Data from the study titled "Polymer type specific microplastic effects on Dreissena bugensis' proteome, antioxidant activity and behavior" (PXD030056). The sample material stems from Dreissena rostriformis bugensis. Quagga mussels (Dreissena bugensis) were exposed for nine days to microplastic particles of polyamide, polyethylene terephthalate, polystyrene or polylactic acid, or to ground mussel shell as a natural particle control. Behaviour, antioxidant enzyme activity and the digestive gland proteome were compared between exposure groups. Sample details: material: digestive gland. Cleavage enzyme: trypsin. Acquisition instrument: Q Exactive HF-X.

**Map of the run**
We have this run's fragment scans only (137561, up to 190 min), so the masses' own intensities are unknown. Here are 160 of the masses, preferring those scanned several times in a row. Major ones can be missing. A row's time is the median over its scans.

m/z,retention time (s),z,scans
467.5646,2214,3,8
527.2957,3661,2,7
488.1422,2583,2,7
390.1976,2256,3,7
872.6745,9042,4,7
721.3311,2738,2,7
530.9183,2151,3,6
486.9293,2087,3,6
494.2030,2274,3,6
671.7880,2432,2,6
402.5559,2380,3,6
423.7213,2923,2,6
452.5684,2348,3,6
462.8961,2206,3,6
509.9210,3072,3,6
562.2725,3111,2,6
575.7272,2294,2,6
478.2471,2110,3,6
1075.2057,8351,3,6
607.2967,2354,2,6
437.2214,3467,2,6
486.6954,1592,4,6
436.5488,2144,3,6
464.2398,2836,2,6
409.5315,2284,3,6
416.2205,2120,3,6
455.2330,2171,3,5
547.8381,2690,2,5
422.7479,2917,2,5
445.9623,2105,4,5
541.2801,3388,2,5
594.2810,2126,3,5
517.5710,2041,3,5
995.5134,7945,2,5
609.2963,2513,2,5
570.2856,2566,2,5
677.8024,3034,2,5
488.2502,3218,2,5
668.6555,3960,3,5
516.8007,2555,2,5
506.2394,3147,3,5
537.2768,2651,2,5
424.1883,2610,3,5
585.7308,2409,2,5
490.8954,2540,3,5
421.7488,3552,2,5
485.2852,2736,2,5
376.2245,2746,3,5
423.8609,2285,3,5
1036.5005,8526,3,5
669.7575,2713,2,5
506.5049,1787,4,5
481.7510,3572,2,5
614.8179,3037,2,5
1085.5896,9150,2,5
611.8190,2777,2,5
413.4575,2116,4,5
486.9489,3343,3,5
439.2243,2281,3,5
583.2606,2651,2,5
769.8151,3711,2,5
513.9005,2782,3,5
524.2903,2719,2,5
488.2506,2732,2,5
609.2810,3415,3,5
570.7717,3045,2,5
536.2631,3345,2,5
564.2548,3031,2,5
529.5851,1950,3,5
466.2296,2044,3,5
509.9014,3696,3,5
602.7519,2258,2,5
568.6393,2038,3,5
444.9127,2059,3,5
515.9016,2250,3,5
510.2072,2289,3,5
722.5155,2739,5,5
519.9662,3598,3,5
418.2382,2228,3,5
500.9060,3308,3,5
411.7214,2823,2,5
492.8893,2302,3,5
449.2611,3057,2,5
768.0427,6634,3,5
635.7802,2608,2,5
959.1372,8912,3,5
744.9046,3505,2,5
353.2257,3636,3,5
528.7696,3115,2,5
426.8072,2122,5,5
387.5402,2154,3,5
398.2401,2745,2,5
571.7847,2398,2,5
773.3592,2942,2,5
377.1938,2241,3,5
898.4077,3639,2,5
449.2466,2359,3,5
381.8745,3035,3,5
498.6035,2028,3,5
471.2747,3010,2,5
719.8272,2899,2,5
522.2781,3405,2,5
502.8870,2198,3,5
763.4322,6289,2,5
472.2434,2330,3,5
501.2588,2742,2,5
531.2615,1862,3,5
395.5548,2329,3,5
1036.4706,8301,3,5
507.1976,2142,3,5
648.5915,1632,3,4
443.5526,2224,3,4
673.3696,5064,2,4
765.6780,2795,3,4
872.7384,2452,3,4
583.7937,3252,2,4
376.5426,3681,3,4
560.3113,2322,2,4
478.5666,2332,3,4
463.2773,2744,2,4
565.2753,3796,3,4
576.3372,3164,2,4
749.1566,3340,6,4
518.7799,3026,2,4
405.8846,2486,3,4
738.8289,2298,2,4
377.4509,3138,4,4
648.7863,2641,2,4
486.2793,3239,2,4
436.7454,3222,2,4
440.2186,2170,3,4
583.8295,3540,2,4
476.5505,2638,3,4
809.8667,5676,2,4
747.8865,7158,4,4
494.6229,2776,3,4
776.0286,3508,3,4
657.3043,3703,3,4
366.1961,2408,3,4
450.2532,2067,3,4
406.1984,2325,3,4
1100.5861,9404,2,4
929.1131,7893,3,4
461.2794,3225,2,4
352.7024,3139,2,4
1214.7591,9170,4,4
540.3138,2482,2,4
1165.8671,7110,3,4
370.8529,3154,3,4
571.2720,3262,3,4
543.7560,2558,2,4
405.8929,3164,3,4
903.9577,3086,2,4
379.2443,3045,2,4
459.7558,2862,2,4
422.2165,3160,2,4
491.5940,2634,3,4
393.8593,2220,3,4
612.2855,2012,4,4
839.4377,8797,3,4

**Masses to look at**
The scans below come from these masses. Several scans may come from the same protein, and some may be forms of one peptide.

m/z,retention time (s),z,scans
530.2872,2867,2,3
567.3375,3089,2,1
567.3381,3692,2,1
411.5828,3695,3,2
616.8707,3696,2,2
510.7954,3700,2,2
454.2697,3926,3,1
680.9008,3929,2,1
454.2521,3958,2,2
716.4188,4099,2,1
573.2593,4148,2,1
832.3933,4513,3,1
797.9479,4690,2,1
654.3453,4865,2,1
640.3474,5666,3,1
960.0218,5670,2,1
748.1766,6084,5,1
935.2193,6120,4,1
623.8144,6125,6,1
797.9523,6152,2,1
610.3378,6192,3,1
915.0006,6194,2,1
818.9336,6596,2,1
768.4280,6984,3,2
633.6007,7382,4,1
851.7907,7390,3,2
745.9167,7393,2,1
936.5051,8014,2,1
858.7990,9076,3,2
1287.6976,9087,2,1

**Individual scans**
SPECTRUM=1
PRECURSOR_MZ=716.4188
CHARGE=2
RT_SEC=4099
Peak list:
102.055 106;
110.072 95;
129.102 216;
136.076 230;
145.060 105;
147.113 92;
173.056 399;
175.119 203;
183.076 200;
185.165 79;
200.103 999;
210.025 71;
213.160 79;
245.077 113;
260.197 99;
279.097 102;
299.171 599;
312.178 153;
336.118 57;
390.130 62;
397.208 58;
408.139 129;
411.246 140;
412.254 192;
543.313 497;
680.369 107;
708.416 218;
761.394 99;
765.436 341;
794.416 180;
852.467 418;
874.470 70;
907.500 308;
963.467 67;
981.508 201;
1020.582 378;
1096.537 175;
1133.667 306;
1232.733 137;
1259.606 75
Matched peaks: {"147.113": "y1", "260.197": "y2", "543.313": "y5", "680.369": "y6", "794.416": "y7", "907.500": "y8", "1020.582": "y9", "1133.667": "y10", "1232.733": "y11", "200.103": "b2", "299.171": "b3", "412.254": "b4", "129.102": "y1-H2O", "183.076": "b2-NH3", "185.165": "int. VI-CO", "213.160": "int. VI", "397.208": "int. PGEI", "102.055": "imm(E)", "110.072": "imm(H)"}
Candidate: AQVIILNHPGEIK (99%)

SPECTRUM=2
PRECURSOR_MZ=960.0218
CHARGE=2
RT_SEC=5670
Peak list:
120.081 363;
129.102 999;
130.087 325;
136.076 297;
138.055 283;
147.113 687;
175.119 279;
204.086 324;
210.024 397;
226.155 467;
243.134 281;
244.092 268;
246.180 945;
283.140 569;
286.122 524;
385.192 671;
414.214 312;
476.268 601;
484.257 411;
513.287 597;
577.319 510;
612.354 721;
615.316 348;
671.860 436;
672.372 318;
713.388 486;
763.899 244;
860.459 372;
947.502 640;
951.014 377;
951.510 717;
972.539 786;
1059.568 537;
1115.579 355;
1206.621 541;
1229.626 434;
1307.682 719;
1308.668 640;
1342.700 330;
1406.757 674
Matched peaks: {"147.113": "y1", "246.180": "y2", "476.268": "y4", "577.319": "y5", "972.539": "y9", "1059.568": "y10", "1206.621": "y11", "1307.682": "y12", "1406.757": "y13", "226.155": "b2", "414.214": "b4", "513.287": "b5", "612.354": "b6", "713.388": "b7", "860.459": "b8", "947.502": "b9", "1115.579": "b11", "1229.626": "b12", "615.316": "b12^2+", "1342.700": "b13", "671.860": "b13^2+", "129.102": "y1-H2O", "130.087": "y1-NH3", "763.899": "b15-H2O^2+", "951.014": "p-H2O^2+", "951.510": "p-NH3^2+", "283.140": "int. PAN", "286.122": "int. PGM", "385.192": "int. PGMV", "484.257": "int. PGMVV", "120.081": "imm(F)"}
Candidate: KPGMVVTFSPANITTEVK (99%)

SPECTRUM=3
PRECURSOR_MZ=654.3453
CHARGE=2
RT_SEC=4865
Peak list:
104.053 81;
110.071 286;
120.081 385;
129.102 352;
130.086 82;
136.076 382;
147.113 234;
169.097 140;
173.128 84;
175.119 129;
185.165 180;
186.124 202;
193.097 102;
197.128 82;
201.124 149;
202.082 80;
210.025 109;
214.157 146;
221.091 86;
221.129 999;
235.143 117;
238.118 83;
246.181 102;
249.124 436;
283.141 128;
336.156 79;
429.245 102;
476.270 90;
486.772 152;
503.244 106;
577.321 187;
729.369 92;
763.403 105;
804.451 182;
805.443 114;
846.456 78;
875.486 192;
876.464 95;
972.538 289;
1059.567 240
Compared with scan 2, this peptide measures about 611.35 Da lighter. Recurring here: scan 2's y1, y2, y4, y5, y9 and y10. Shifted by that mass: that scan's b9 to 336.156 (b3 here).
Matched peaks: {"147.113": "y1", "246.181": "y2", "476.270": "y4", "577.321": "y5", "804.451": "y7", "875.486": "y8", "972.538": "y9", "486.772": "y9^2+", "1059.567": "y10", "249.124": "b2", "336.156": "b3", "129.102": "y1-H2O", "130.086": "y1-NH3", "429.245": "y8-H2O^2+", "221.129": "a2", "169.097": "int. PA", "283.141": "int. PAN", "120.081": "imm(F)"}
Candidate: TFSPANITTEVK (99%)

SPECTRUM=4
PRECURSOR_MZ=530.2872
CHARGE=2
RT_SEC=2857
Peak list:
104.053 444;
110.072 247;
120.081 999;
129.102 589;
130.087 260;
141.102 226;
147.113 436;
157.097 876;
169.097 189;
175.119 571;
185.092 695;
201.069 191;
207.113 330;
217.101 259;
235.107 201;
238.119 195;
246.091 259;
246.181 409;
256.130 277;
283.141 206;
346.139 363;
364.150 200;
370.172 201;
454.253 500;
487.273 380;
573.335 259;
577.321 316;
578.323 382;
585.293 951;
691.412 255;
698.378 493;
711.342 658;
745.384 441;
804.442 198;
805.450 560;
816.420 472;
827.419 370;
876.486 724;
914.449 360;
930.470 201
Against scan 3, the neutral mass is about 248.12 Da lighter. The peaks in common include scan 3's y1, y2, y5 and y7.
Matched peaks: {"147.113": "y1", "246.181": "y2", "577.321": "y5", "804.442": "y7", "185.092": "b2", "256.130": "b3", "370.172": "b4", "129.102": "y1-H2O", "130.087": "y1-NH3", "238.119": "b3-H2O", "157.097": "a2", "283.141": "int. PAN"}
Candidate: SPANITTEVK (99%)

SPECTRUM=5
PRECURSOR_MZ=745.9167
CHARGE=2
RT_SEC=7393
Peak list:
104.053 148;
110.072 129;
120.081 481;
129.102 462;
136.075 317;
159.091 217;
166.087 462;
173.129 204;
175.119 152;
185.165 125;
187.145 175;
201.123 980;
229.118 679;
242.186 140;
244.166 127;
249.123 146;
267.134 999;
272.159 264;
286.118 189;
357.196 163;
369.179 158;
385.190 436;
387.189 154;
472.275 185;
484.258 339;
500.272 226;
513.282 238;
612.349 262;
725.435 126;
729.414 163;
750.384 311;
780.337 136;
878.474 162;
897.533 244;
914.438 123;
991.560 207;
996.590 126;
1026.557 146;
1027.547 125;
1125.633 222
Matched peaks: {"166.087": "y1", "267.134": "y2", "750.384": "y7", "878.474": "y8", "991.560": "y9", "229.118": "b2", "387.189": "b4", "500.272": "b5", "1026.557": "b10", "1125.633": "b11", "249.123": "y2-H2O", "369.179": "b4-H2O", "201.123": "a2", "472.275": "a5", "242.186": "int. LK", "272.159": "int. TGI", "385.190": "int. PGMV", "484.258": "int. PGMVV", "104.053": "imm(M)", "120.081": "imm(F)"}
Candidate: VETGILKPGMVVTF (99%)

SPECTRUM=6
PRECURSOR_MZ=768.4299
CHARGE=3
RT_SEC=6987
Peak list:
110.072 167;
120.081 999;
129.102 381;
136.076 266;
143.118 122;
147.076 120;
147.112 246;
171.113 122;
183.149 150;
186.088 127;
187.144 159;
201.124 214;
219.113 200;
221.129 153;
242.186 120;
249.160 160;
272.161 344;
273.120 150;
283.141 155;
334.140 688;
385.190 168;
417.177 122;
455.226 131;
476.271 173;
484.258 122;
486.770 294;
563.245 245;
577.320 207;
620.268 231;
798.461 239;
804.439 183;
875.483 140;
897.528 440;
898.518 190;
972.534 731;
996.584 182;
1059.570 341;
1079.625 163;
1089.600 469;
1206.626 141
Compared with scan 2, the neutral mass is about 384.24 Da heavier. The peaks in common include that scan's y1, y4, y5, y9, y10 and y11. Moved by the same mass: scan 2's b4 to 798.461 (b8 here), b5 to 897.528 (b9 here), b6 to 996.584 (b10 here).
Matched peaks: {"147.112": "y1", "476.271": "y4", "577.320": "y5", "804.439": "y7", "875.483": "y8", "972.534": "y9", "486.770": "y9^2+", "1059.570": "y10", "1206.626": "y11", "272.161": "b3", "798.461": "b8", "897.528": "b9", "996.584": "b10", "129.102": "y1-H2O", "1079.625": "b11-H2O", "143.118": "int. GI-CO", "171.113": "int. GI", "186.088": "int. AN", "201.124": "int. VT", "242.186": "int. LK", "283.141": "int. PAN", "385.190": "int. PGMV", "484.258": "int. PGMVV", "120.081": "imm(F)"}
Candidate: TGILKPGMVVTFSPANITTEVK (99%)

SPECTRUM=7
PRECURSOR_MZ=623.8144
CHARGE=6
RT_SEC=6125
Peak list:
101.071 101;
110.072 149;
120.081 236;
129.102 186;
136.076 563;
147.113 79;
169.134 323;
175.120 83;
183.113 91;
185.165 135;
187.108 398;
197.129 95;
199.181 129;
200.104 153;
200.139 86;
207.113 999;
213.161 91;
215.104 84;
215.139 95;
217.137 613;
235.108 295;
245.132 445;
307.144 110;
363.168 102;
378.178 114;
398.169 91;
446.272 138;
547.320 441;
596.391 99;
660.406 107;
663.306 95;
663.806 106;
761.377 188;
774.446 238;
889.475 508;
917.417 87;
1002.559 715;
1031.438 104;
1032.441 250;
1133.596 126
Matched peaks: {"147.113": "y1", "307.144": "y2", "378.178": "y3", "663.306": "y11^2+", "761.377": "y13^2+", "235.108": "b2", "398.169": "b3", "129.102": "y1-H2O", "207.113": "a2", "363.168": "int. YAQ", "101.071": "imm(Q)", "110.072": "imm(H)", "120.081": "imm(F)", "136.076": "imm(Y)", "663.806": "y11^2+ 13C"}
Candidate: SFYAQVIILNHPGEIKN[Deamidated]GYAPVLDC[Carbamidomethyl]HTAHIAC[Carbamidomethyl]K (45%); or SFYAQVIILN[Deamidated]HPGEIKNGYAPVLDC[Carbamidomethyl]HTAHIAC[Carbamidomethyl]K (10%)

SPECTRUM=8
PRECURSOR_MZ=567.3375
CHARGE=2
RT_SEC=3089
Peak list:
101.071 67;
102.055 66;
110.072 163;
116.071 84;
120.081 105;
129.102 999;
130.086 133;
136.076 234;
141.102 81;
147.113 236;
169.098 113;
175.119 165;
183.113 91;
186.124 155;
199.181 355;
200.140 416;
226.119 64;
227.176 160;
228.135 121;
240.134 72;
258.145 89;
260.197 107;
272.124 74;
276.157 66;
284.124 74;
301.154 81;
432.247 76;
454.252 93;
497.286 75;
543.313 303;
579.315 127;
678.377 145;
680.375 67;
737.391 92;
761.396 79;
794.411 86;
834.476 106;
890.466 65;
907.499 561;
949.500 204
Against scan 1, this peptide measures about 298.16 Da lighter. Shared peaks include that scan's y1, y2, y5, y6, y7 and y8.
Matched peaks: {"147.113": "y1", "260.197": "y2", "543.313": "y5", "680.375": "y6", "794.411": "y7", "907.499": "y8", "454.252": "y8^2+", "227.176": "b2", "129.102": "y1-H2O", "130.086": "y1-NH3", "890.466": "y8-NH3", "199.181": "a2", "284.124": "int. PGE", "102.055": "imm(E)", "110.072": "imm(H)"}
Candidate: IILNHPGEIK (99%)

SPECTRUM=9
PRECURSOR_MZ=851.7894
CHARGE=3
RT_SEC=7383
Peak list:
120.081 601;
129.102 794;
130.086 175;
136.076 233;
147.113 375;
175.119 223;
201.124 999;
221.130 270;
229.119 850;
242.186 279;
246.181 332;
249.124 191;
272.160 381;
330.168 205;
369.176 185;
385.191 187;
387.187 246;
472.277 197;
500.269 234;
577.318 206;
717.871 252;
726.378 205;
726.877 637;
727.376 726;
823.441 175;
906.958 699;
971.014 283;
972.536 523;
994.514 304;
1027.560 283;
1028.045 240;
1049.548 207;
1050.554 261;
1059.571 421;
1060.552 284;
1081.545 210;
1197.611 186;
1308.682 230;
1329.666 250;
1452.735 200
Matched peaks: none
Candidate: not identified

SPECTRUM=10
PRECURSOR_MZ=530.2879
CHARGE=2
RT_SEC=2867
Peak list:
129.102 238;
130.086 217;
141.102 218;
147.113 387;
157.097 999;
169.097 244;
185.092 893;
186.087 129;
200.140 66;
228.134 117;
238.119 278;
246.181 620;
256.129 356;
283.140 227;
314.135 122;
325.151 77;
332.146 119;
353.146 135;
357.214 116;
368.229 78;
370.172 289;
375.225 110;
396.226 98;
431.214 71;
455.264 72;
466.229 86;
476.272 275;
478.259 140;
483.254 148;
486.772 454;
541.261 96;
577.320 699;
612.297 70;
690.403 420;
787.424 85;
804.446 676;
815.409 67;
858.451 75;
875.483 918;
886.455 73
Same precursor as scan 4 and at about the same time. Recurring here: that scan's b2, b3, b4, y1, y2, y5 and y7.
Matched peaks: {"147.113": "y1", "246.181": "y2", "375.225": "y3", "476.272": "y4", "577.320": "y5", "690.403": "y6", "804.446": "y7", "875.483": "y8", "486.772": "y9^2+", "185.092": "b2", "256.129": "b3", "370.172": "b4", "483.254": "b5", "129.102": "y1-H2O", "130.086": "y1-NH3", "357.214": "y3-H2O", "787.424": "y7-NH3", "858.451": "y8-NH3", "478.259": "y9-NH3^2+", "238.119": "b3-H2O", "353.146": "b4-NH3", "466.229": "b5-NH3", "157.097": "a2", "228.134": "a3", "455.264": "a5", "141.102": "int. PA-CO", "169.097": "int. PA", "186.087": "int. AN", "283.140": "int. PAN", "314.135": "int. TTE-H2O", "332.146": "int. TTE", "396.226": "int. PANI", "431.214": "int. TTEV"}
Candidate: SPANITTEVK (99%)

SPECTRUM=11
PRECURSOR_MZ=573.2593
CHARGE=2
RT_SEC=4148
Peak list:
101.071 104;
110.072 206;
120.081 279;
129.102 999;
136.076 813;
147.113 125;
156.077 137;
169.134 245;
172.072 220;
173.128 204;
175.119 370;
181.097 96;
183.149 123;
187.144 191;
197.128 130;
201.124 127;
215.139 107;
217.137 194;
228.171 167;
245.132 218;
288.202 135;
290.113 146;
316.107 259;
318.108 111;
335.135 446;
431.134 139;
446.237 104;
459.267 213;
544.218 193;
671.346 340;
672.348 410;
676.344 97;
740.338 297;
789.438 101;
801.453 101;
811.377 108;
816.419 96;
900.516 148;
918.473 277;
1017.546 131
Matched peaks: {"156.077": "y1", "316.107": "y2", "431.134": "y3", "544.218": "y4", "740.338": "y6", "811.377": "y7", "172.072": "b2", "335.135": "b3", "318.108": "b3-NH3", "110.072": "imm(H)", "136.076": "imm(Y)"}
Candidate: NGYAPVLDC[Carbamidomethyl]H (90%)

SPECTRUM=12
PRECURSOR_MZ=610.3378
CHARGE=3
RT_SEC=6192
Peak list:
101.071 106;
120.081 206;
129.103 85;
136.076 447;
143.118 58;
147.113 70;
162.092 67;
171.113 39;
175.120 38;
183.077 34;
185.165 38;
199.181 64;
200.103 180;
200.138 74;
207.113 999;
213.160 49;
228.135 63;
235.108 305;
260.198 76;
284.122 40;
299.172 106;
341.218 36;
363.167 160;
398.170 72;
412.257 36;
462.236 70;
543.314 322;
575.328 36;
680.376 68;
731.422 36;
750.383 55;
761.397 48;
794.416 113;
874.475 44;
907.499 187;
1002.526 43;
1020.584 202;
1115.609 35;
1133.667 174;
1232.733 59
Against scan 1, the neutral mass is about 397.17 Da heavier. The peaks in common include that scan's y2, y5, y6, y7, y8, y9, y10 and y11.
Matched peaks: {"147.113": "y1", "260.198": "y2", "543.314": "y5", "680.376": "y6", "794.416": "y7", "907.499": "y8", "1020.584": "y9", "1133.667": "y10", "1232.733": "y11", "235.108": "b2", "398.170": "b3", "129.103": "y1-H2O", "207.113": "a2", "185.165": "int. VI-CO", "200.103": "int. AQ", "200.138": "int. QV-CO", "213.160": "int. VI", "228.135": "int. QV", "284.122": "int. PGE", "299.172": "int. AQV", "341.218": "int. QVI", "363.167": "int. YAQ", "412.257": "int. AQVI", "462.236": "int. YAQV", "101.071": "imm(Q)", "120.081": "imm(F)", "136.076": "imm(Y)"}
Candidate: SFYAQVIILNHPGEIK (99%)

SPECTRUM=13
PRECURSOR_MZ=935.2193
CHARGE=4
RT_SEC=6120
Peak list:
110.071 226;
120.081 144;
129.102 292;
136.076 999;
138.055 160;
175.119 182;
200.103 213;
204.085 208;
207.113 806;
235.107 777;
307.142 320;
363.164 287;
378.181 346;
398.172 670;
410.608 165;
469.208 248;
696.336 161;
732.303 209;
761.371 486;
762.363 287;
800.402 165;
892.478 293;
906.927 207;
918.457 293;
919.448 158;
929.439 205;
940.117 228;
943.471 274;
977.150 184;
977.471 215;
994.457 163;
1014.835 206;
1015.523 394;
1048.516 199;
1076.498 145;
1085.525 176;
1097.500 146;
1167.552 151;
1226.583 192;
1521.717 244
Matched peaks: {"307.142": "y2", "378.181": "y3", "800.402": "y7", "1097.500": "y9", "1521.717": "y13", "761.371": "y13^2+", "906.927": "y16^2+", "1226.583": "y22^2+", "977.150": "y26^3+", "1014.835": "y27^3+", "235.107": "b2", "398.172": "b3", "469.208": "b4", "696.336": "b6", "129.102": "y1-H2O", "919.448": "y8-H2O", "1076.498": "y19-NH3^2+", "207.113": "a2", "200.103": "int. AQ", "363.164": "int. YAQ", "110.071": "imm(H)", "120.081": "imm(F)", "136.076": "imm(Y)"}
Candidate: SFYAQVIILNHPGEIKN[Deamidated]GYAPVLDC[Carbamidomethyl]HTAHIAC[Carbamidomethyl]K (80%)

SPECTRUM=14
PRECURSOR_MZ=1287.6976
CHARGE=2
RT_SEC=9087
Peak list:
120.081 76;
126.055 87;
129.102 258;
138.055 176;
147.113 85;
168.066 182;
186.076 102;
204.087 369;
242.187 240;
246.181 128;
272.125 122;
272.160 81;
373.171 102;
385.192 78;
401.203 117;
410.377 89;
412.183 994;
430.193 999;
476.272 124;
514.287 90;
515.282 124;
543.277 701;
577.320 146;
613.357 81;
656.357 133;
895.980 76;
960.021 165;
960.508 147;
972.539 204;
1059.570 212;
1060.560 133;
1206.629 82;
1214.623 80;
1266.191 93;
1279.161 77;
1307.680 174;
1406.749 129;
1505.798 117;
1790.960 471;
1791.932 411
Compared with scan 6, the neutral mass is about 271.11 Da heavier. Shared peaks include that scan's y1, y4, y5, y9, y10 and y11. Moved by the same mass: scan 6's b3 to 543.277 (b5 here).
Matched peaks: {"147.113": "y1", "246.181": "y2", "476.272": "y4", "577.320": "y5", "972.539": "y9", "1059.570": "y10", "1206.629": "y11", "1307.680": "y12", "1406.749": "y13", "1505.798": "y14", "1790.960": "y17", "895.980": "y17^2+", "960.021": "y18^2+", "272.125": "b2", "373.171": "b3", "430.193": "b4", "543.277": "b5", "656.357": "b6", "1214.623": "b23^2+", "129.102": "y1-H2O", "412.183": "b4-H2O", "515.282": "a5", "1279.161": "p-NH3^2+", "242.187": "int. LK", "272.160": "int. TGI", "385.192": "int. PGMV", "401.203": "int. ETGI", "120.081": "imm(F)"}
Candidate: [Carbamyl]-VETGILKPGMVVTFSPANITTEVK (90%)

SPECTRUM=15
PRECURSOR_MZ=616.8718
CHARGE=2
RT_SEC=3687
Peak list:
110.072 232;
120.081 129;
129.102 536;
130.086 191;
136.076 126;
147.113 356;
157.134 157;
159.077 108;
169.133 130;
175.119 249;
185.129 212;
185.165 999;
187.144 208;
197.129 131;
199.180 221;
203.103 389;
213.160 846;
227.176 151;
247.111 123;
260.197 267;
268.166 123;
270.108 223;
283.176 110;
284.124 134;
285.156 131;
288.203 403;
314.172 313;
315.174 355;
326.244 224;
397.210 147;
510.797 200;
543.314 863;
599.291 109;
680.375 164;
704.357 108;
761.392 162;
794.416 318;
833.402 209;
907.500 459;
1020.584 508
Compared with scan 8, the neutral mass is about 99.07 Da heavier. Recurring here: scan 8's y1, y2, y5, y6, y7 and y8. Shifted by that mass: that scan's b2 to 326.244 (b3 here).
Matched peaks: {"147.113": "y1", "260.197": "y2", "543.314": "y5", "680.375": "y6", "794.416": "y7", "907.500": "y8", "1020.584": "y9", "510.797": "y9^2+", "213.160": "b2", "326.244": "b3", "129.102": "y1-H2O", "130.086": "y1-NH3", "185.165": "a2", "199.180": "int. II-CO", "227.176": "int. II", "284.124": "int. PGE", "397.210": "int. PGEI", "110.072": "imm(H)"}
Candidate: VIILNHPGEIK (99%)

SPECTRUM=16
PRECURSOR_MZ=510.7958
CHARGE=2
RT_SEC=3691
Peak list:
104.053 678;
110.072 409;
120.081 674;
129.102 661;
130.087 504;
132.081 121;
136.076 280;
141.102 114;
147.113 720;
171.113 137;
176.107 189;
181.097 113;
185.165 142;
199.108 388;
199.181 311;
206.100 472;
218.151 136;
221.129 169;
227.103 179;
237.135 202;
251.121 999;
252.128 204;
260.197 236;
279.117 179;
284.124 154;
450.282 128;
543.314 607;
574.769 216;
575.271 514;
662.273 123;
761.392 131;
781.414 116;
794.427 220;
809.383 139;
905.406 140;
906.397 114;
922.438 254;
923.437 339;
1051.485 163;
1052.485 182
Relative to scan 8, the neutral mass is about 113.08 Da lighter. Recurring here: scan 8's y1, y2 and y5.
Matched peaks: {"147.113": "y1", "260.197": "y2", "543.314": "y5", "761.392": "b7", "129.102": "y1-H2O", "130.087": "y1-NH3", "199.181": "a2", "284.124": "int. PGE", "110.072": "imm(H)"}
Candidate: ILNHPGEIK (99%)

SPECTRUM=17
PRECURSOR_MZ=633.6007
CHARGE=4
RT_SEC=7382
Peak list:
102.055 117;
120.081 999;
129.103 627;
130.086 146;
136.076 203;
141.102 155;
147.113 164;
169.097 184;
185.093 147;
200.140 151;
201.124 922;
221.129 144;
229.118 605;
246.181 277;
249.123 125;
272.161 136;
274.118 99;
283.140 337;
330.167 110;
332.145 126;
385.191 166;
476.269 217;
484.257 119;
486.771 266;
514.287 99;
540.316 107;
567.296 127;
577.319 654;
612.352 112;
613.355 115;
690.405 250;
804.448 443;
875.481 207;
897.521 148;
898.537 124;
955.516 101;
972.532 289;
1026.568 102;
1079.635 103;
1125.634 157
Relative to scan 14, the neutral mass is about 43.01 Da lighter. Recurring here: that scan's y1, y2, y4, y5 and y9. Moved by the same mass: that scan's b2 to 229.118, b3 to 330.167, b6 to 613.355.
Matched peaks: {"147.113": "y1", "246.181": "y2", "476.269": "y4", "577.319": "y5", "690.405": "y6", "804.448": "y7", "875.481": "y8", "972.532": "y9", "486.771": "y9^2+", "229.118": "b2", "330.167": "b3", "613.355": "b6", "1026.568": "b10", "1125.634": "b11", "129.103": "y1-H2O", "130.086": "y1-NH3", "955.516": "y9-NH3", "201.124": "a2", "141.102": "int. PA-CO", "169.097": "int. PA", "185.093": "int. SP", "221.129": "int. TF-CO", "249.123": "int. TF", "272.161": "int. TGI", "283.140": "int. PAN", "332.145": "int. TTE", "385.191": "int. PGMV", "484.257": "int. PGMVV", "102.055": "imm(E)", "120.081": "imm(F)"}
Candidate: VETGILKPGMVVTFSPANITTEVK (99%)

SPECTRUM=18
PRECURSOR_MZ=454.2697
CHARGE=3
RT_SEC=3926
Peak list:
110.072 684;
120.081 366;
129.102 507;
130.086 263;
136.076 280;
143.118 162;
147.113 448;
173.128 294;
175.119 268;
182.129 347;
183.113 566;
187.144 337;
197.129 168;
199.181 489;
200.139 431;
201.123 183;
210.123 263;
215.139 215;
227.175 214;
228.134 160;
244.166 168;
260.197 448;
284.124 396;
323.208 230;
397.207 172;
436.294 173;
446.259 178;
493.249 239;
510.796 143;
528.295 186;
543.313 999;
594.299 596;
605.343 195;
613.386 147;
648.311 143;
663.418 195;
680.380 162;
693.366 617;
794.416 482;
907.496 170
Relative to scan 1, this peptide measures about 71.04 Da lighter. Shared peaks include scan 1's y1, y2, y5, y7 and y8. Shifted by that mass: scan 1's b3 to 228.134 (b2 here).
Matched peaks: {"147.113": "y1", "260.197": "y2", "446.259": "y4", "543.313": "y5", "794.416": "y7", "907.496": "y8", "510.796": "y9^2+", "228.134": "b2", "129.102": "y1-H2O", "130.086": "y1-NH3", "210.123": "b2-H2O", "323.208": "b3-H2O", "436.294": "b4-H2O", "663.418": "b6-H2O", "200.139": "a2", "199.181": "int. II-CO", "227.175": "int. II", "284.124": "int. PGE", "397.207": "int. PGEI", "110.072": "imm(H)"}
Candidate: QVIILNHPGEIK (99%)

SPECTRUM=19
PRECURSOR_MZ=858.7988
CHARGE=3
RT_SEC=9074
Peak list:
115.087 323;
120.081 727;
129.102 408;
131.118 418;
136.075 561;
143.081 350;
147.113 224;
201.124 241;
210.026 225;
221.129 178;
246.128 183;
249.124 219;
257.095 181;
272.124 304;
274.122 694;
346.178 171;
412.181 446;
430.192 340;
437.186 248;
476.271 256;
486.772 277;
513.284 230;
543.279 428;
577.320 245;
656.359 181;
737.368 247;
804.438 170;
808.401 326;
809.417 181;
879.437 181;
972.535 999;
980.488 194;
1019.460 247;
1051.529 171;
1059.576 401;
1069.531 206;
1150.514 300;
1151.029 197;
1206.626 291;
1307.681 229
The same neutral mass as scan 14, at another charge and at about the same time. The peaks in common include that scan's b6, y1, y4, y5, y9, y10, y11 and y12.
Matched peaks: {"147.113": "y1", "476.271": "y4", "577.320": "y5", "804.438": "y7", "972.535": "y9", "486.772": "y9^2+", "1059.576": "y10", "1206.626": "y11", "1307.681": "y12", "143.081": "b1", "272.124": "b2", "430.192": "b4", "543.279": "b5", "656.359": "b6", "129.102": "y1-H2O", "412.181": "b4-H2O", "115.087": "a1", "201.124": "int. VT", "221.129": "int. TF-CO", "249.124": "int. TF", "120.081": "imm(F)"}
Candidate: [Carbamyl]-VETGILKPGMVVTFSPANITTEVK (90%)

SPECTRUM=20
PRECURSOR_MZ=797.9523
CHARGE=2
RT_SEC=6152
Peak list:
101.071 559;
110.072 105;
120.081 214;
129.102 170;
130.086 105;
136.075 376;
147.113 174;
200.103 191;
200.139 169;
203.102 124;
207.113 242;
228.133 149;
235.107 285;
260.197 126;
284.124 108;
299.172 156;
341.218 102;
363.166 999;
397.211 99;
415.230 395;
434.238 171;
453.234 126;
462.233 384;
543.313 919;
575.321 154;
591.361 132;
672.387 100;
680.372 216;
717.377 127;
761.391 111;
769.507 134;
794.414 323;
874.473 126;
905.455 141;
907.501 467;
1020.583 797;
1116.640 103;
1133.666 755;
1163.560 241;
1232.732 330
Compared with scan 1, this peptide measures about 163.07 Da heavier. Recurring here: that scan's y2, y5, y6, y7, y8, y9, y10 and y11. Shifted by that mass: scan 1's b2 to 363.166 (b3 here), b3 to 462.233 (b4 here), b4 to 575.321 (b5 here).
Matched peaks: {"147.113": "y1", "260.197": "y2", "543.313": "y5", "680.372": "y6", "794.414": "y7", "907.501": "y8", "1020.583": "y9", "1133.666": "y10", "1232.732": "y11", "235.107": "b2", "363.166": "b3", "462.233": "b4", "575.321": "b5", "129.102": "y1-H2O", "130.086": "y1-NH3", "1116.640": "y10-NH3", "672.387": "y12-NH3^2+", "207.113": "a2", "434.238": "a4", "200.103": "int. AQ", "200.139": "int. QV-CO", "228.133": "int. QV", "284.124": "int. PGE", "299.172": "int. AQV", "341.218": "int. QVI", "101.071": "imm(Q)", "110.072": "imm(H)", "136.075": "imm(Y)"}
Candidate: YAQVIILNHPGEIK (99%)

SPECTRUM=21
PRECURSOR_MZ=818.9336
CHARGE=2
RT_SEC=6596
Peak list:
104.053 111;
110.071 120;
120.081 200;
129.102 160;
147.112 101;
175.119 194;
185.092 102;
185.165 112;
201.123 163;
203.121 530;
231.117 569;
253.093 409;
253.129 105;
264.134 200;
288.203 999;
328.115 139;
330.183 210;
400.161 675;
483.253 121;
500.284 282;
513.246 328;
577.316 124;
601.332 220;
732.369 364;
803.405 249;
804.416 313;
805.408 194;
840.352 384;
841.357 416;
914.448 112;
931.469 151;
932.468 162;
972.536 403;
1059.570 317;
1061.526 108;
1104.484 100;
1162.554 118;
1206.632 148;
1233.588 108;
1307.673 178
Against scan 2, the neutral mass is about 282.18 Da lighter. Shared peaks include scan 2's y1, y5, y9, y10, y11 and y12. Moved by the same mass: scan 2's b5 to 231.117 (b2 here), b6 to 330.183 (b3 here).
Matched peaks: {"147.112": "y1", "577.316": "y5", "972.536": "y9", "1059.570": "y10", "1206.632": "y11", "1307.673": "y12", "231.117": "b2", "330.183": "b3", "129.102": "y1-H2O", "203.121": "a2", "104.053": "imm(M)", "120.081": "imm(F)"}
Candidate: MVVTFSPANITTEVK (99%)

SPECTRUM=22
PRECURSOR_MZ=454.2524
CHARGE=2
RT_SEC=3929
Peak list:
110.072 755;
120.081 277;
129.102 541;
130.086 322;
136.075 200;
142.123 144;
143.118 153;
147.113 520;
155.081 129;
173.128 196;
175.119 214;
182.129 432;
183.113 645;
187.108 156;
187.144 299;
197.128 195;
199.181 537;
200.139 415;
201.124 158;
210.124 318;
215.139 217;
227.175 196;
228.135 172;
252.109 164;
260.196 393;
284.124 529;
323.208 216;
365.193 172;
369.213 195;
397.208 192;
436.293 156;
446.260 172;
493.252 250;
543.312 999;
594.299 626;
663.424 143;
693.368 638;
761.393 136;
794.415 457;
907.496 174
Against scan 16, the neutral mass is about 113.09 Da lighter. The peaks in common include scan 16's y1, y2 and y5.
Matched peaks: {"147.113": "y1", "260.196": "y2", "446.260": "y4", "543.312": "y5", "794.415": "y7", "228.135": "b2", "365.193": "b3", "761.393": "b7", "129.102": "y1-H2O", "130.086": "y1-NH3", "210.124": "b2-H2O", "200.139": "a2", "907.496": "p", "284.124": "int. PGE", "397.208": "int. PGEI", "110.072": "imm(H)"}
Candidate: LNHPGEIK (99%)

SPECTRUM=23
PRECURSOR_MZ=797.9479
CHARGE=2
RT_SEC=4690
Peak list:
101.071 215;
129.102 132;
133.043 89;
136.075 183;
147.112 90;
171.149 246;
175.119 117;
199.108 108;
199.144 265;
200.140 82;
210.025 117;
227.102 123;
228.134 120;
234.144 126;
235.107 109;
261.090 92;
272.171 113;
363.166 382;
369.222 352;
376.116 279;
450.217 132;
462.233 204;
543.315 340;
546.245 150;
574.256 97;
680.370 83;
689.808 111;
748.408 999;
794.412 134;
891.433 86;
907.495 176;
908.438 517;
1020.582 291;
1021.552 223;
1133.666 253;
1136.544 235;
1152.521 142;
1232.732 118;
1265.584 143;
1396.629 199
Same precursor as scan 20, but 24 min earlier. The peaks in common include scan 20's y1, y5, y6, y7, y8, y9, y10 and y11.
Matched peaks: {"147.112": "y1", "543.315": "y5", "680.370": "y6", "794.412": "y7", "907.495": "y8", "1020.582": "y9", "1133.666": "y10", "1232.732": "y11", "235.107": "b2", "363.166": "b3", "462.233": "b4", "129.102": "y1-H2O", "101.071": "imm(Q)", "136.075": "imm(Y)"}
Candidate: YAQVIILNHPGEIK (99%)

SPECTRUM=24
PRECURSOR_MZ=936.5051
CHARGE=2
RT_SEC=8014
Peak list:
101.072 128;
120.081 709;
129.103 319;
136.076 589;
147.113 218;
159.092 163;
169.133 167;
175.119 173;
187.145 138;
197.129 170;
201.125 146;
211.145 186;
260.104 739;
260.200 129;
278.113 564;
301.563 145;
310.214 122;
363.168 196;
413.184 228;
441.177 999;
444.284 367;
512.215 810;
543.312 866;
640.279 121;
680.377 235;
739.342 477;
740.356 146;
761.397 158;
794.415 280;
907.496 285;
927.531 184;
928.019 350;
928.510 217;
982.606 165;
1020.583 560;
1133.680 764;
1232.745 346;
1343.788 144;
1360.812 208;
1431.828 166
Relative to scan 12, this peptide measures about 43.00 Da heavier. The peaks in common include that scan's y2, y5, y6, y7, y8, y9, y10 and y11. Moved by the same mass: that scan's b2 to 278.113, b3 to 441.177.
Matched peaks: {"147.113": "y1", "260.200": "y2", "543.312": "y5", "680.377": "y6", "794.415": "y7", "907.496": "y8", "1020.583": "y9", "1133.680": "y10", "1232.745": "y11", "1360.812": "y12", "1431.828": "y13", "278.113": "b2", "441.177": "b3", "512.215": "b4", "640.279": "b5", "739.342": "b6", "129.103": "y1-H2O", "1343.788": "y12-NH3", "260.104": "b2-H2O", "413.184": "a3", "363.168": "int. YAQ", "101.072": "imm(Q)", "120.081": "imm(F)", "136.076": "imm(Y)"}
Candidate: [Carbamyl]-SFYAQVIILNHPGEIK (90%)

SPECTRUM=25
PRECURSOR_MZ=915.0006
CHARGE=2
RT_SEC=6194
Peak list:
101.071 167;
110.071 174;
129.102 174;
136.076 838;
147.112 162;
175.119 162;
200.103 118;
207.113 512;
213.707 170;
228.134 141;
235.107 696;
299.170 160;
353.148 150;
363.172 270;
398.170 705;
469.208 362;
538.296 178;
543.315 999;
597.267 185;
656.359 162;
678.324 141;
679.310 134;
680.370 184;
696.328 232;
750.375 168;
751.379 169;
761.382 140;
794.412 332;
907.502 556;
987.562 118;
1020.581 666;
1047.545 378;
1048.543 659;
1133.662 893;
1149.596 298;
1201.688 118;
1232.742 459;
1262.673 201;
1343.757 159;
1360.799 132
Same neutral mass as scan 12, at another charge and at about the same time. Recurring here: scan 12's y1, y5, y6, y7, y8, y9, y10 and y11.
Matched peaks: {"147.112": "y1", "543.315": "y5", "680.370": "y6", "794.412": "y7", "907.502": "y8", "1020.581": "y9", "1133.662": "y10", "1232.742": "y11", "1360.799": "y12", "235.107": "b2", "398.170": "b3", "469.208": "b4", "597.267": "b5", "696.328": "b6", "129.102": "y1-H2O", "1343.757": "y12-NH3", "678.324": "b6-H2O", "679.310": "b6-NH3", "207.113": "a2", "200.103": "int. AQ", "228.134": "int. QV", "299.170": "int. AQV", "101.071": "imm(Q)", "110.071": "imm(H)", "136.076": "imm(Y)"}
Candidate: SFYAQVIILNHPGEIK (99%)

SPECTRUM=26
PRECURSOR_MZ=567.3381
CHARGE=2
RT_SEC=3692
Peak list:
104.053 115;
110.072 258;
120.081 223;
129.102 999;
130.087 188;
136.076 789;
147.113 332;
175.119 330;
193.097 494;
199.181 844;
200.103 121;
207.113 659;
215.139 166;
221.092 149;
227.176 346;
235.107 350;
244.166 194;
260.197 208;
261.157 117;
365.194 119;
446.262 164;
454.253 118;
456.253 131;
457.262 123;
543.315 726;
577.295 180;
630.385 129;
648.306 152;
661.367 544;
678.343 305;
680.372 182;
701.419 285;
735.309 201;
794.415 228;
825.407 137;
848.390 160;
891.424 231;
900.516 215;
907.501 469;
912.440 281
The same precursor as scan 8, but 10 min later. Recurring here: scan 8's b2, y1, y2, y5, y6, y7, y8 and y8^2+.
Matched peaks: {"147.113": "y1", "260.197": "y2", "446.262": "y4", "543.315": "y5", "680.372": "y6", "794.415": "y7", "907.501": "y8", "454.253": "y8^2+", "227.176": "b2", "129.102": "y1-H2O", "130.087": "y1-NH3", "199.181": "a2", "365.194": "int. LNH", "110.072": "imm(H)"}
Candidate: IILNHPGEIK (99%)

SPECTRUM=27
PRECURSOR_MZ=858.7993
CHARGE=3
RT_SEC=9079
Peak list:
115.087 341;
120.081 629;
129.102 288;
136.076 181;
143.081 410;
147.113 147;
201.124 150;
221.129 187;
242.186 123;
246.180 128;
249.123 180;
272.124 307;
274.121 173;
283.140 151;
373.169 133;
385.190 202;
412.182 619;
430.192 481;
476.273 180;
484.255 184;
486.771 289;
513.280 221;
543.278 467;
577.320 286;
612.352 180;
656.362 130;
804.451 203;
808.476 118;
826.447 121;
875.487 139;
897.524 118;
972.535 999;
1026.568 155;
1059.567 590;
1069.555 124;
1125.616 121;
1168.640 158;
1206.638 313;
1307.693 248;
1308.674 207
Same precursor as scan 19 and at about the same time. Recurring here: scan 19's y4, y5, y7, y9, y9^2+, y10, y11 and y12.
Matched peaks: {"147.113": "y1", "246.180": "y2", "476.273": "y4", "577.320": "y5", "804.451": "y7", "875.487": "y8", "972.535": "y9", "486.771": "y9^2+", "1059.567": "y10", "1206.638": "y11", "1307.693": "y12", "143.081": "b1", "272.124": "b2", "373.169": "b3", "430.192": "b4", "543.278": "b5", "656.362": "b6", "1168.640": "b11", "129.102": "y1-H2O", "412.182": "b4-H2O", "115.087": "a1", "201.124": "int. VT", "221.129": "int. TF-CO", "242.186": "int. LK", "249.123": "int. TF", "283.140": "int. PAN", "385.190": "int. PGMV", "484.255": "int. PGMVV", "120.081": "imm(F)"}
Candidate: [Carbamyl]-VETGILKPGMVVTFSPANITTEVK (90%)

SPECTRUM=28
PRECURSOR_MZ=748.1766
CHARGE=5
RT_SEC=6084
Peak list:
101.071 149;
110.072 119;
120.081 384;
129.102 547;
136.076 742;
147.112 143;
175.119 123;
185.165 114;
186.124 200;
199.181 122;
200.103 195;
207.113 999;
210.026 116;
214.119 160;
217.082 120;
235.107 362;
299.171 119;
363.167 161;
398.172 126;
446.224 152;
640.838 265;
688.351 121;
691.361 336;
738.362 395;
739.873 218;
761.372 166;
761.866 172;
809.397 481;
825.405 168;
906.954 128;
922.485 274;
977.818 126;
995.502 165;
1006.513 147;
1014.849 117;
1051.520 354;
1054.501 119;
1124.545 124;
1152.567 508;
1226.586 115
Compared with scan 12, this peptide measures about 1907.86 Da heavier. The peaks in common include that scan's b2, b3 and y1.
Matched peaks: {"147.112": "y1", "761.372": "y13^2+", "235.107": "b2", "398.172": "b3", "922.485": "b8", "129.102": "y1-H2O", "207.113": "a2", "299.171": "int. AQV", "363.167": "int. YAQ", "101.071": "imm(Q)", "110.072": "imm(H)", "120.081": "imm(F)", "136.076": "imm(Y)"}
Candidate: SFYAQVIILNHPGEIKNGYAPVLDC[Carbamidomethyl]HTAHIAC[Carbamidomethyl]K (60%)

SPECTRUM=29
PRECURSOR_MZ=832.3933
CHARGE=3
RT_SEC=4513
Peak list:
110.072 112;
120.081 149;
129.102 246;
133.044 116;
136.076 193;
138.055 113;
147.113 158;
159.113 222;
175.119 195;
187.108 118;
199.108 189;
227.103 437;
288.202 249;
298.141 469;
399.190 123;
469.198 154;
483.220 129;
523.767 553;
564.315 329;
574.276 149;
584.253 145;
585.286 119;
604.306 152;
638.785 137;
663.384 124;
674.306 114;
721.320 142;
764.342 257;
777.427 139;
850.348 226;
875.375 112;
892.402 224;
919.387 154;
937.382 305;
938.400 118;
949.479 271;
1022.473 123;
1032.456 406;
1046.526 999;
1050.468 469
Matched peaks: {"147.113": "y1", "187.108": "b2", "584.253": "b5", "721.320": "b6", "850.348": "b7", "937.382": "b8", "469.198": "b8^2+", "1050.468": "b9", "638.785": "b11^2+", "674.306": "b12^2+", "129.102": "y1-H2O", "298.141": "b3-H2O", "919.387": "b8-H2O", "1032.456": "b9-H2O", "159.113": "a2", "1022.473": "a9", "483.220": "int. PGDNV", "110.072": "imm(H)", "120.081": "imm(F)"}
Candidate: SVEMHHESLPEASPGDNVGFNIK selected as M+1 (85%)

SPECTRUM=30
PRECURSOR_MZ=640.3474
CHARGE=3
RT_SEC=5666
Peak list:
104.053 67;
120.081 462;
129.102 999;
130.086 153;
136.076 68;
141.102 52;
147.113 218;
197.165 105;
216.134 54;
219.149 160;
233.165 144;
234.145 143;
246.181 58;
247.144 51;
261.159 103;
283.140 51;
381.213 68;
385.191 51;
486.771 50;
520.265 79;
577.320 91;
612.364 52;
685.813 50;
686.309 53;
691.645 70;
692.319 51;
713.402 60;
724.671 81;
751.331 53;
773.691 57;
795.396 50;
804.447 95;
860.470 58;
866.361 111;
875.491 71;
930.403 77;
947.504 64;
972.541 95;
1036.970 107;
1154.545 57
The same neutral mass as scan 2, in a different charge state and at about the same time. Shared peaks include that scan's b7, b8, b9, y1, y2, y5 and y9.
Matched peaks: {"147.113": "y1", "246.181": "y2", "577.320": "y5", "804.447": "y7", "875.491": "y8", "972.541": "y9", "486.771": "y9^2+", "713.402": "b7", "860.470": "b8", "947.504": "b9", "129.102": "y1-H2O", "130.086": "y1-NH3", "283.140": "int. PAN", "385.191": "int. PGMV", "104.053": "imm(M)", "120.081": "imm(F)"}
Candidate: KPGMVVTFSPANITTEVK (99%)

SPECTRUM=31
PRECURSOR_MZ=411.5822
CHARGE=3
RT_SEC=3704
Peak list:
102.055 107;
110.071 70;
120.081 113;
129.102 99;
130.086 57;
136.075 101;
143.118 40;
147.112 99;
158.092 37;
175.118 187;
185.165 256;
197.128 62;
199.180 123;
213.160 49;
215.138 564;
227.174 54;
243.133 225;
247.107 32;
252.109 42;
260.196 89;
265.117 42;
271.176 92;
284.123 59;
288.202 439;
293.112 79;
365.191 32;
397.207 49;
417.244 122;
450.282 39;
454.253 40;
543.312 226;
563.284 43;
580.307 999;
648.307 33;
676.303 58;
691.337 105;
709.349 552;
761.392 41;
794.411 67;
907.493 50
Same neutral mass as scan 15, at another charge and at about the same time. The peaks in common include that scan's b2, y1, y2, y5, y7 and y8.
Matched peaks: {"147.112": "y1", "260.196": "y2", "543.312": "y5", "794.411": "y7", "907.493": "y8", "454.253": "y8^2+", "213.160": "b2", "129.102": "y1-H2O", "130.086": "y1-NH3", "185.165": "a2", "102.055": "imm(E)", "110.071": "imm(H)"}
Candidate: VIILNHPGEIK (99%)

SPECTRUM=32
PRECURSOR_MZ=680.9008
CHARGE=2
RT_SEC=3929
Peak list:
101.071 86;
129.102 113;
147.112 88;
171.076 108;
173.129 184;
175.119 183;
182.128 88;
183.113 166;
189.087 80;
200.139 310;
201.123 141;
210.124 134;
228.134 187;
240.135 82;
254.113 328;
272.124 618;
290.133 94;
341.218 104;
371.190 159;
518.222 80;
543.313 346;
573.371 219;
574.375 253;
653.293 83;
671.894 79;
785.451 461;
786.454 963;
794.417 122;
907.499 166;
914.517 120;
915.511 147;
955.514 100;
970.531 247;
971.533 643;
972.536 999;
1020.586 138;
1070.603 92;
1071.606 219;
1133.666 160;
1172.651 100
Same neutral mass as scan 18, in a different charge state and at about the same time. Recurring here: that scan's b2, y1, y5, y7 and y8.
Matched peaks: {"147.112": "y1", "543.313": "y5", "794.417": "y7", "907.499": "y8", "1020.586": "y9", "1133.666": "y10", "228.134": "b2", "341.218": "b3", "129.102": "y1-H2O", "210.124": "b2-H2O", "101.071": "a1", "200.139": "a2", "671.894": "p-H2O^2+"}
Candidate: QVIILNHPGEIK (99%)

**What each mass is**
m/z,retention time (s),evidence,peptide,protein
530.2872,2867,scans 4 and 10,SPANITTEVK,Elongation factor 1-alpha (A0A9D3Z4Q3)
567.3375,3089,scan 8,IILNHPGEIK,Elongation factor 1-alpha (A0A9D3Z4Q3)
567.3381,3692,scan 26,IILNHPGEIK,Elongation factor 1-alpha (A0A9D3Z4Q3)
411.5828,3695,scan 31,VIILNHPGEIK,Elongation factor 1-alpha (A0A9D3Z4Q3)
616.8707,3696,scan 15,VIILNHPGEIK,Elongation factor 1-alpha (A0A9D3Z4Q3)
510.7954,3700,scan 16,ILNHPGEIK,Elongation factor 1-alpha (A0A9D3Z4Q3)
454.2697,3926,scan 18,QVIILNHPGEIK,Elongation factor 1-alpha (A0A9D3Z4Q3)
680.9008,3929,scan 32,QVIILNHPGEIK,Elongation factor 1-alpha (A0A9D3Z4Q3)
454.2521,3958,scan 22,LNHPGEIK,Elongation factor 1-alpha (A0A9D3Z4Q3)
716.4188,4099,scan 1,AQVIILNHPGEIK,Elongation factor 1-alpha (A0A9D3Z4Q3)
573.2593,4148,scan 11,NGYAPVLDC[Carbamidomethyl]H,Elongation factor 1-alpha (A0A9D3Z4Q3)
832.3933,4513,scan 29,SVEMHHESLPEASPGDNVGFNIK selected as M+1,Elongation factor 1-alpha (A0A9D3Z4Q3)
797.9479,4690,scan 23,YAQVIILNHPGEIK,Elongation factor 1-alpha (A0A9D3Z4Q3)
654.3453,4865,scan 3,TFSPANITTEVK,Elongation factor 1-alpha (A0A9D3Z4Q3)
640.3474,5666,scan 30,KPGMVVTFSPANITTEVK,Elongation factor 1-alpha (A0A9D3Z4Q3)
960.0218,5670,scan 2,KPGMVVTFSPANITTEVK,Elongation factor 1-alpha (A0A9D3Z4Q3)
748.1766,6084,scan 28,SFYAQVIILNHPGEIKNGYAPVLDC[Carbamidomethyl]HTAHIAC[Carbamidomethyl]K (uncertain),"Elongation factor 1-alpha (A0A9D3Z4Q3), if the peptide is right"
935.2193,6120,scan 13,SFYAQVIILNHPGEIKN[Deamidated]GYAPVLDC[Carbamidomethyl]HTAHIAC[Carbamidomethyl]K (uncertain),"Elongation factor 1-alpha (A0A9D3Z4Q3), if the peptide is right"
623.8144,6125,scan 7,SFYAQVIILNHPGEIKN[Deamidated]GYAPVLDC[Carbamidomethyl]HTAHIAC[Carbamidomethyl]K (only a guess),"Elongation factor 1-alpha (A0A9D3Z4Q3), if the peptide is right"
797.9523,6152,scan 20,YAQVIILNHPGEIK,Elongation factor 1-alpha (A0A9D3Z4Q3)
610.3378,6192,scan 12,SFYAQVIILNHPGEIK,Elongation factor 1-alpha (A0A9D3Z4Q3)
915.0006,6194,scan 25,SFYAQVIILNHPGEIK,Elongation factor 1-alpha (A0A9D3Z4Q3)
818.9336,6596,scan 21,MVVTFSPANITTEVK,Elongation factor 1-alpha (A0A9D3Z4Q3)
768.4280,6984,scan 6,TGILKPGMVVTFSPANITTEVK,Elongation factor 1-alpha (A0A9D3Z4Q3)
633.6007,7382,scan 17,VETGILKPGMVVTFSPANITTEVK,Elongation factor 1-alpha (A0A9D3Z4Q3)
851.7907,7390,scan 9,unknown,-
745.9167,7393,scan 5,VETGILKPGMVVTF,Elongation factor 1-alpha (A0A9D3Z4Q3)
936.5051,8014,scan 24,[Carbamyl]-SFYAQVIILNHPGEIK,Elongation factor 1-alpha (A0A9D3Z4Q3)
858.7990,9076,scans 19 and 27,[Carbamyl]-VETGILKPGMVVTFSPANITTEVK,Elongation factor 1-alpha (A0A9D3Z4Q3)
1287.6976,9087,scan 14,[Carbamyl]-VETGILKPGMVVTFSPANITTEVK,Elongation factor 1-alpha (A0A9D3Z4Q3)

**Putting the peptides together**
- Scans 1, 2, 3, 4, 5, 6, 8, 10, 11, 12, 14, 15, 16, 17, 18, 19, 20, 21, 22, 23, 24, 25, 26, 27, 29, 30, 31 and 32: 17 peptides of Elongation factor 1-alpha (DPMN_070061, A0A9D3Z4Q3, Dreissena polymorpha). These scans cover residues 267-313 and 339-364 of its 459 residues. Scans 7, 13 and 28 may belong here too.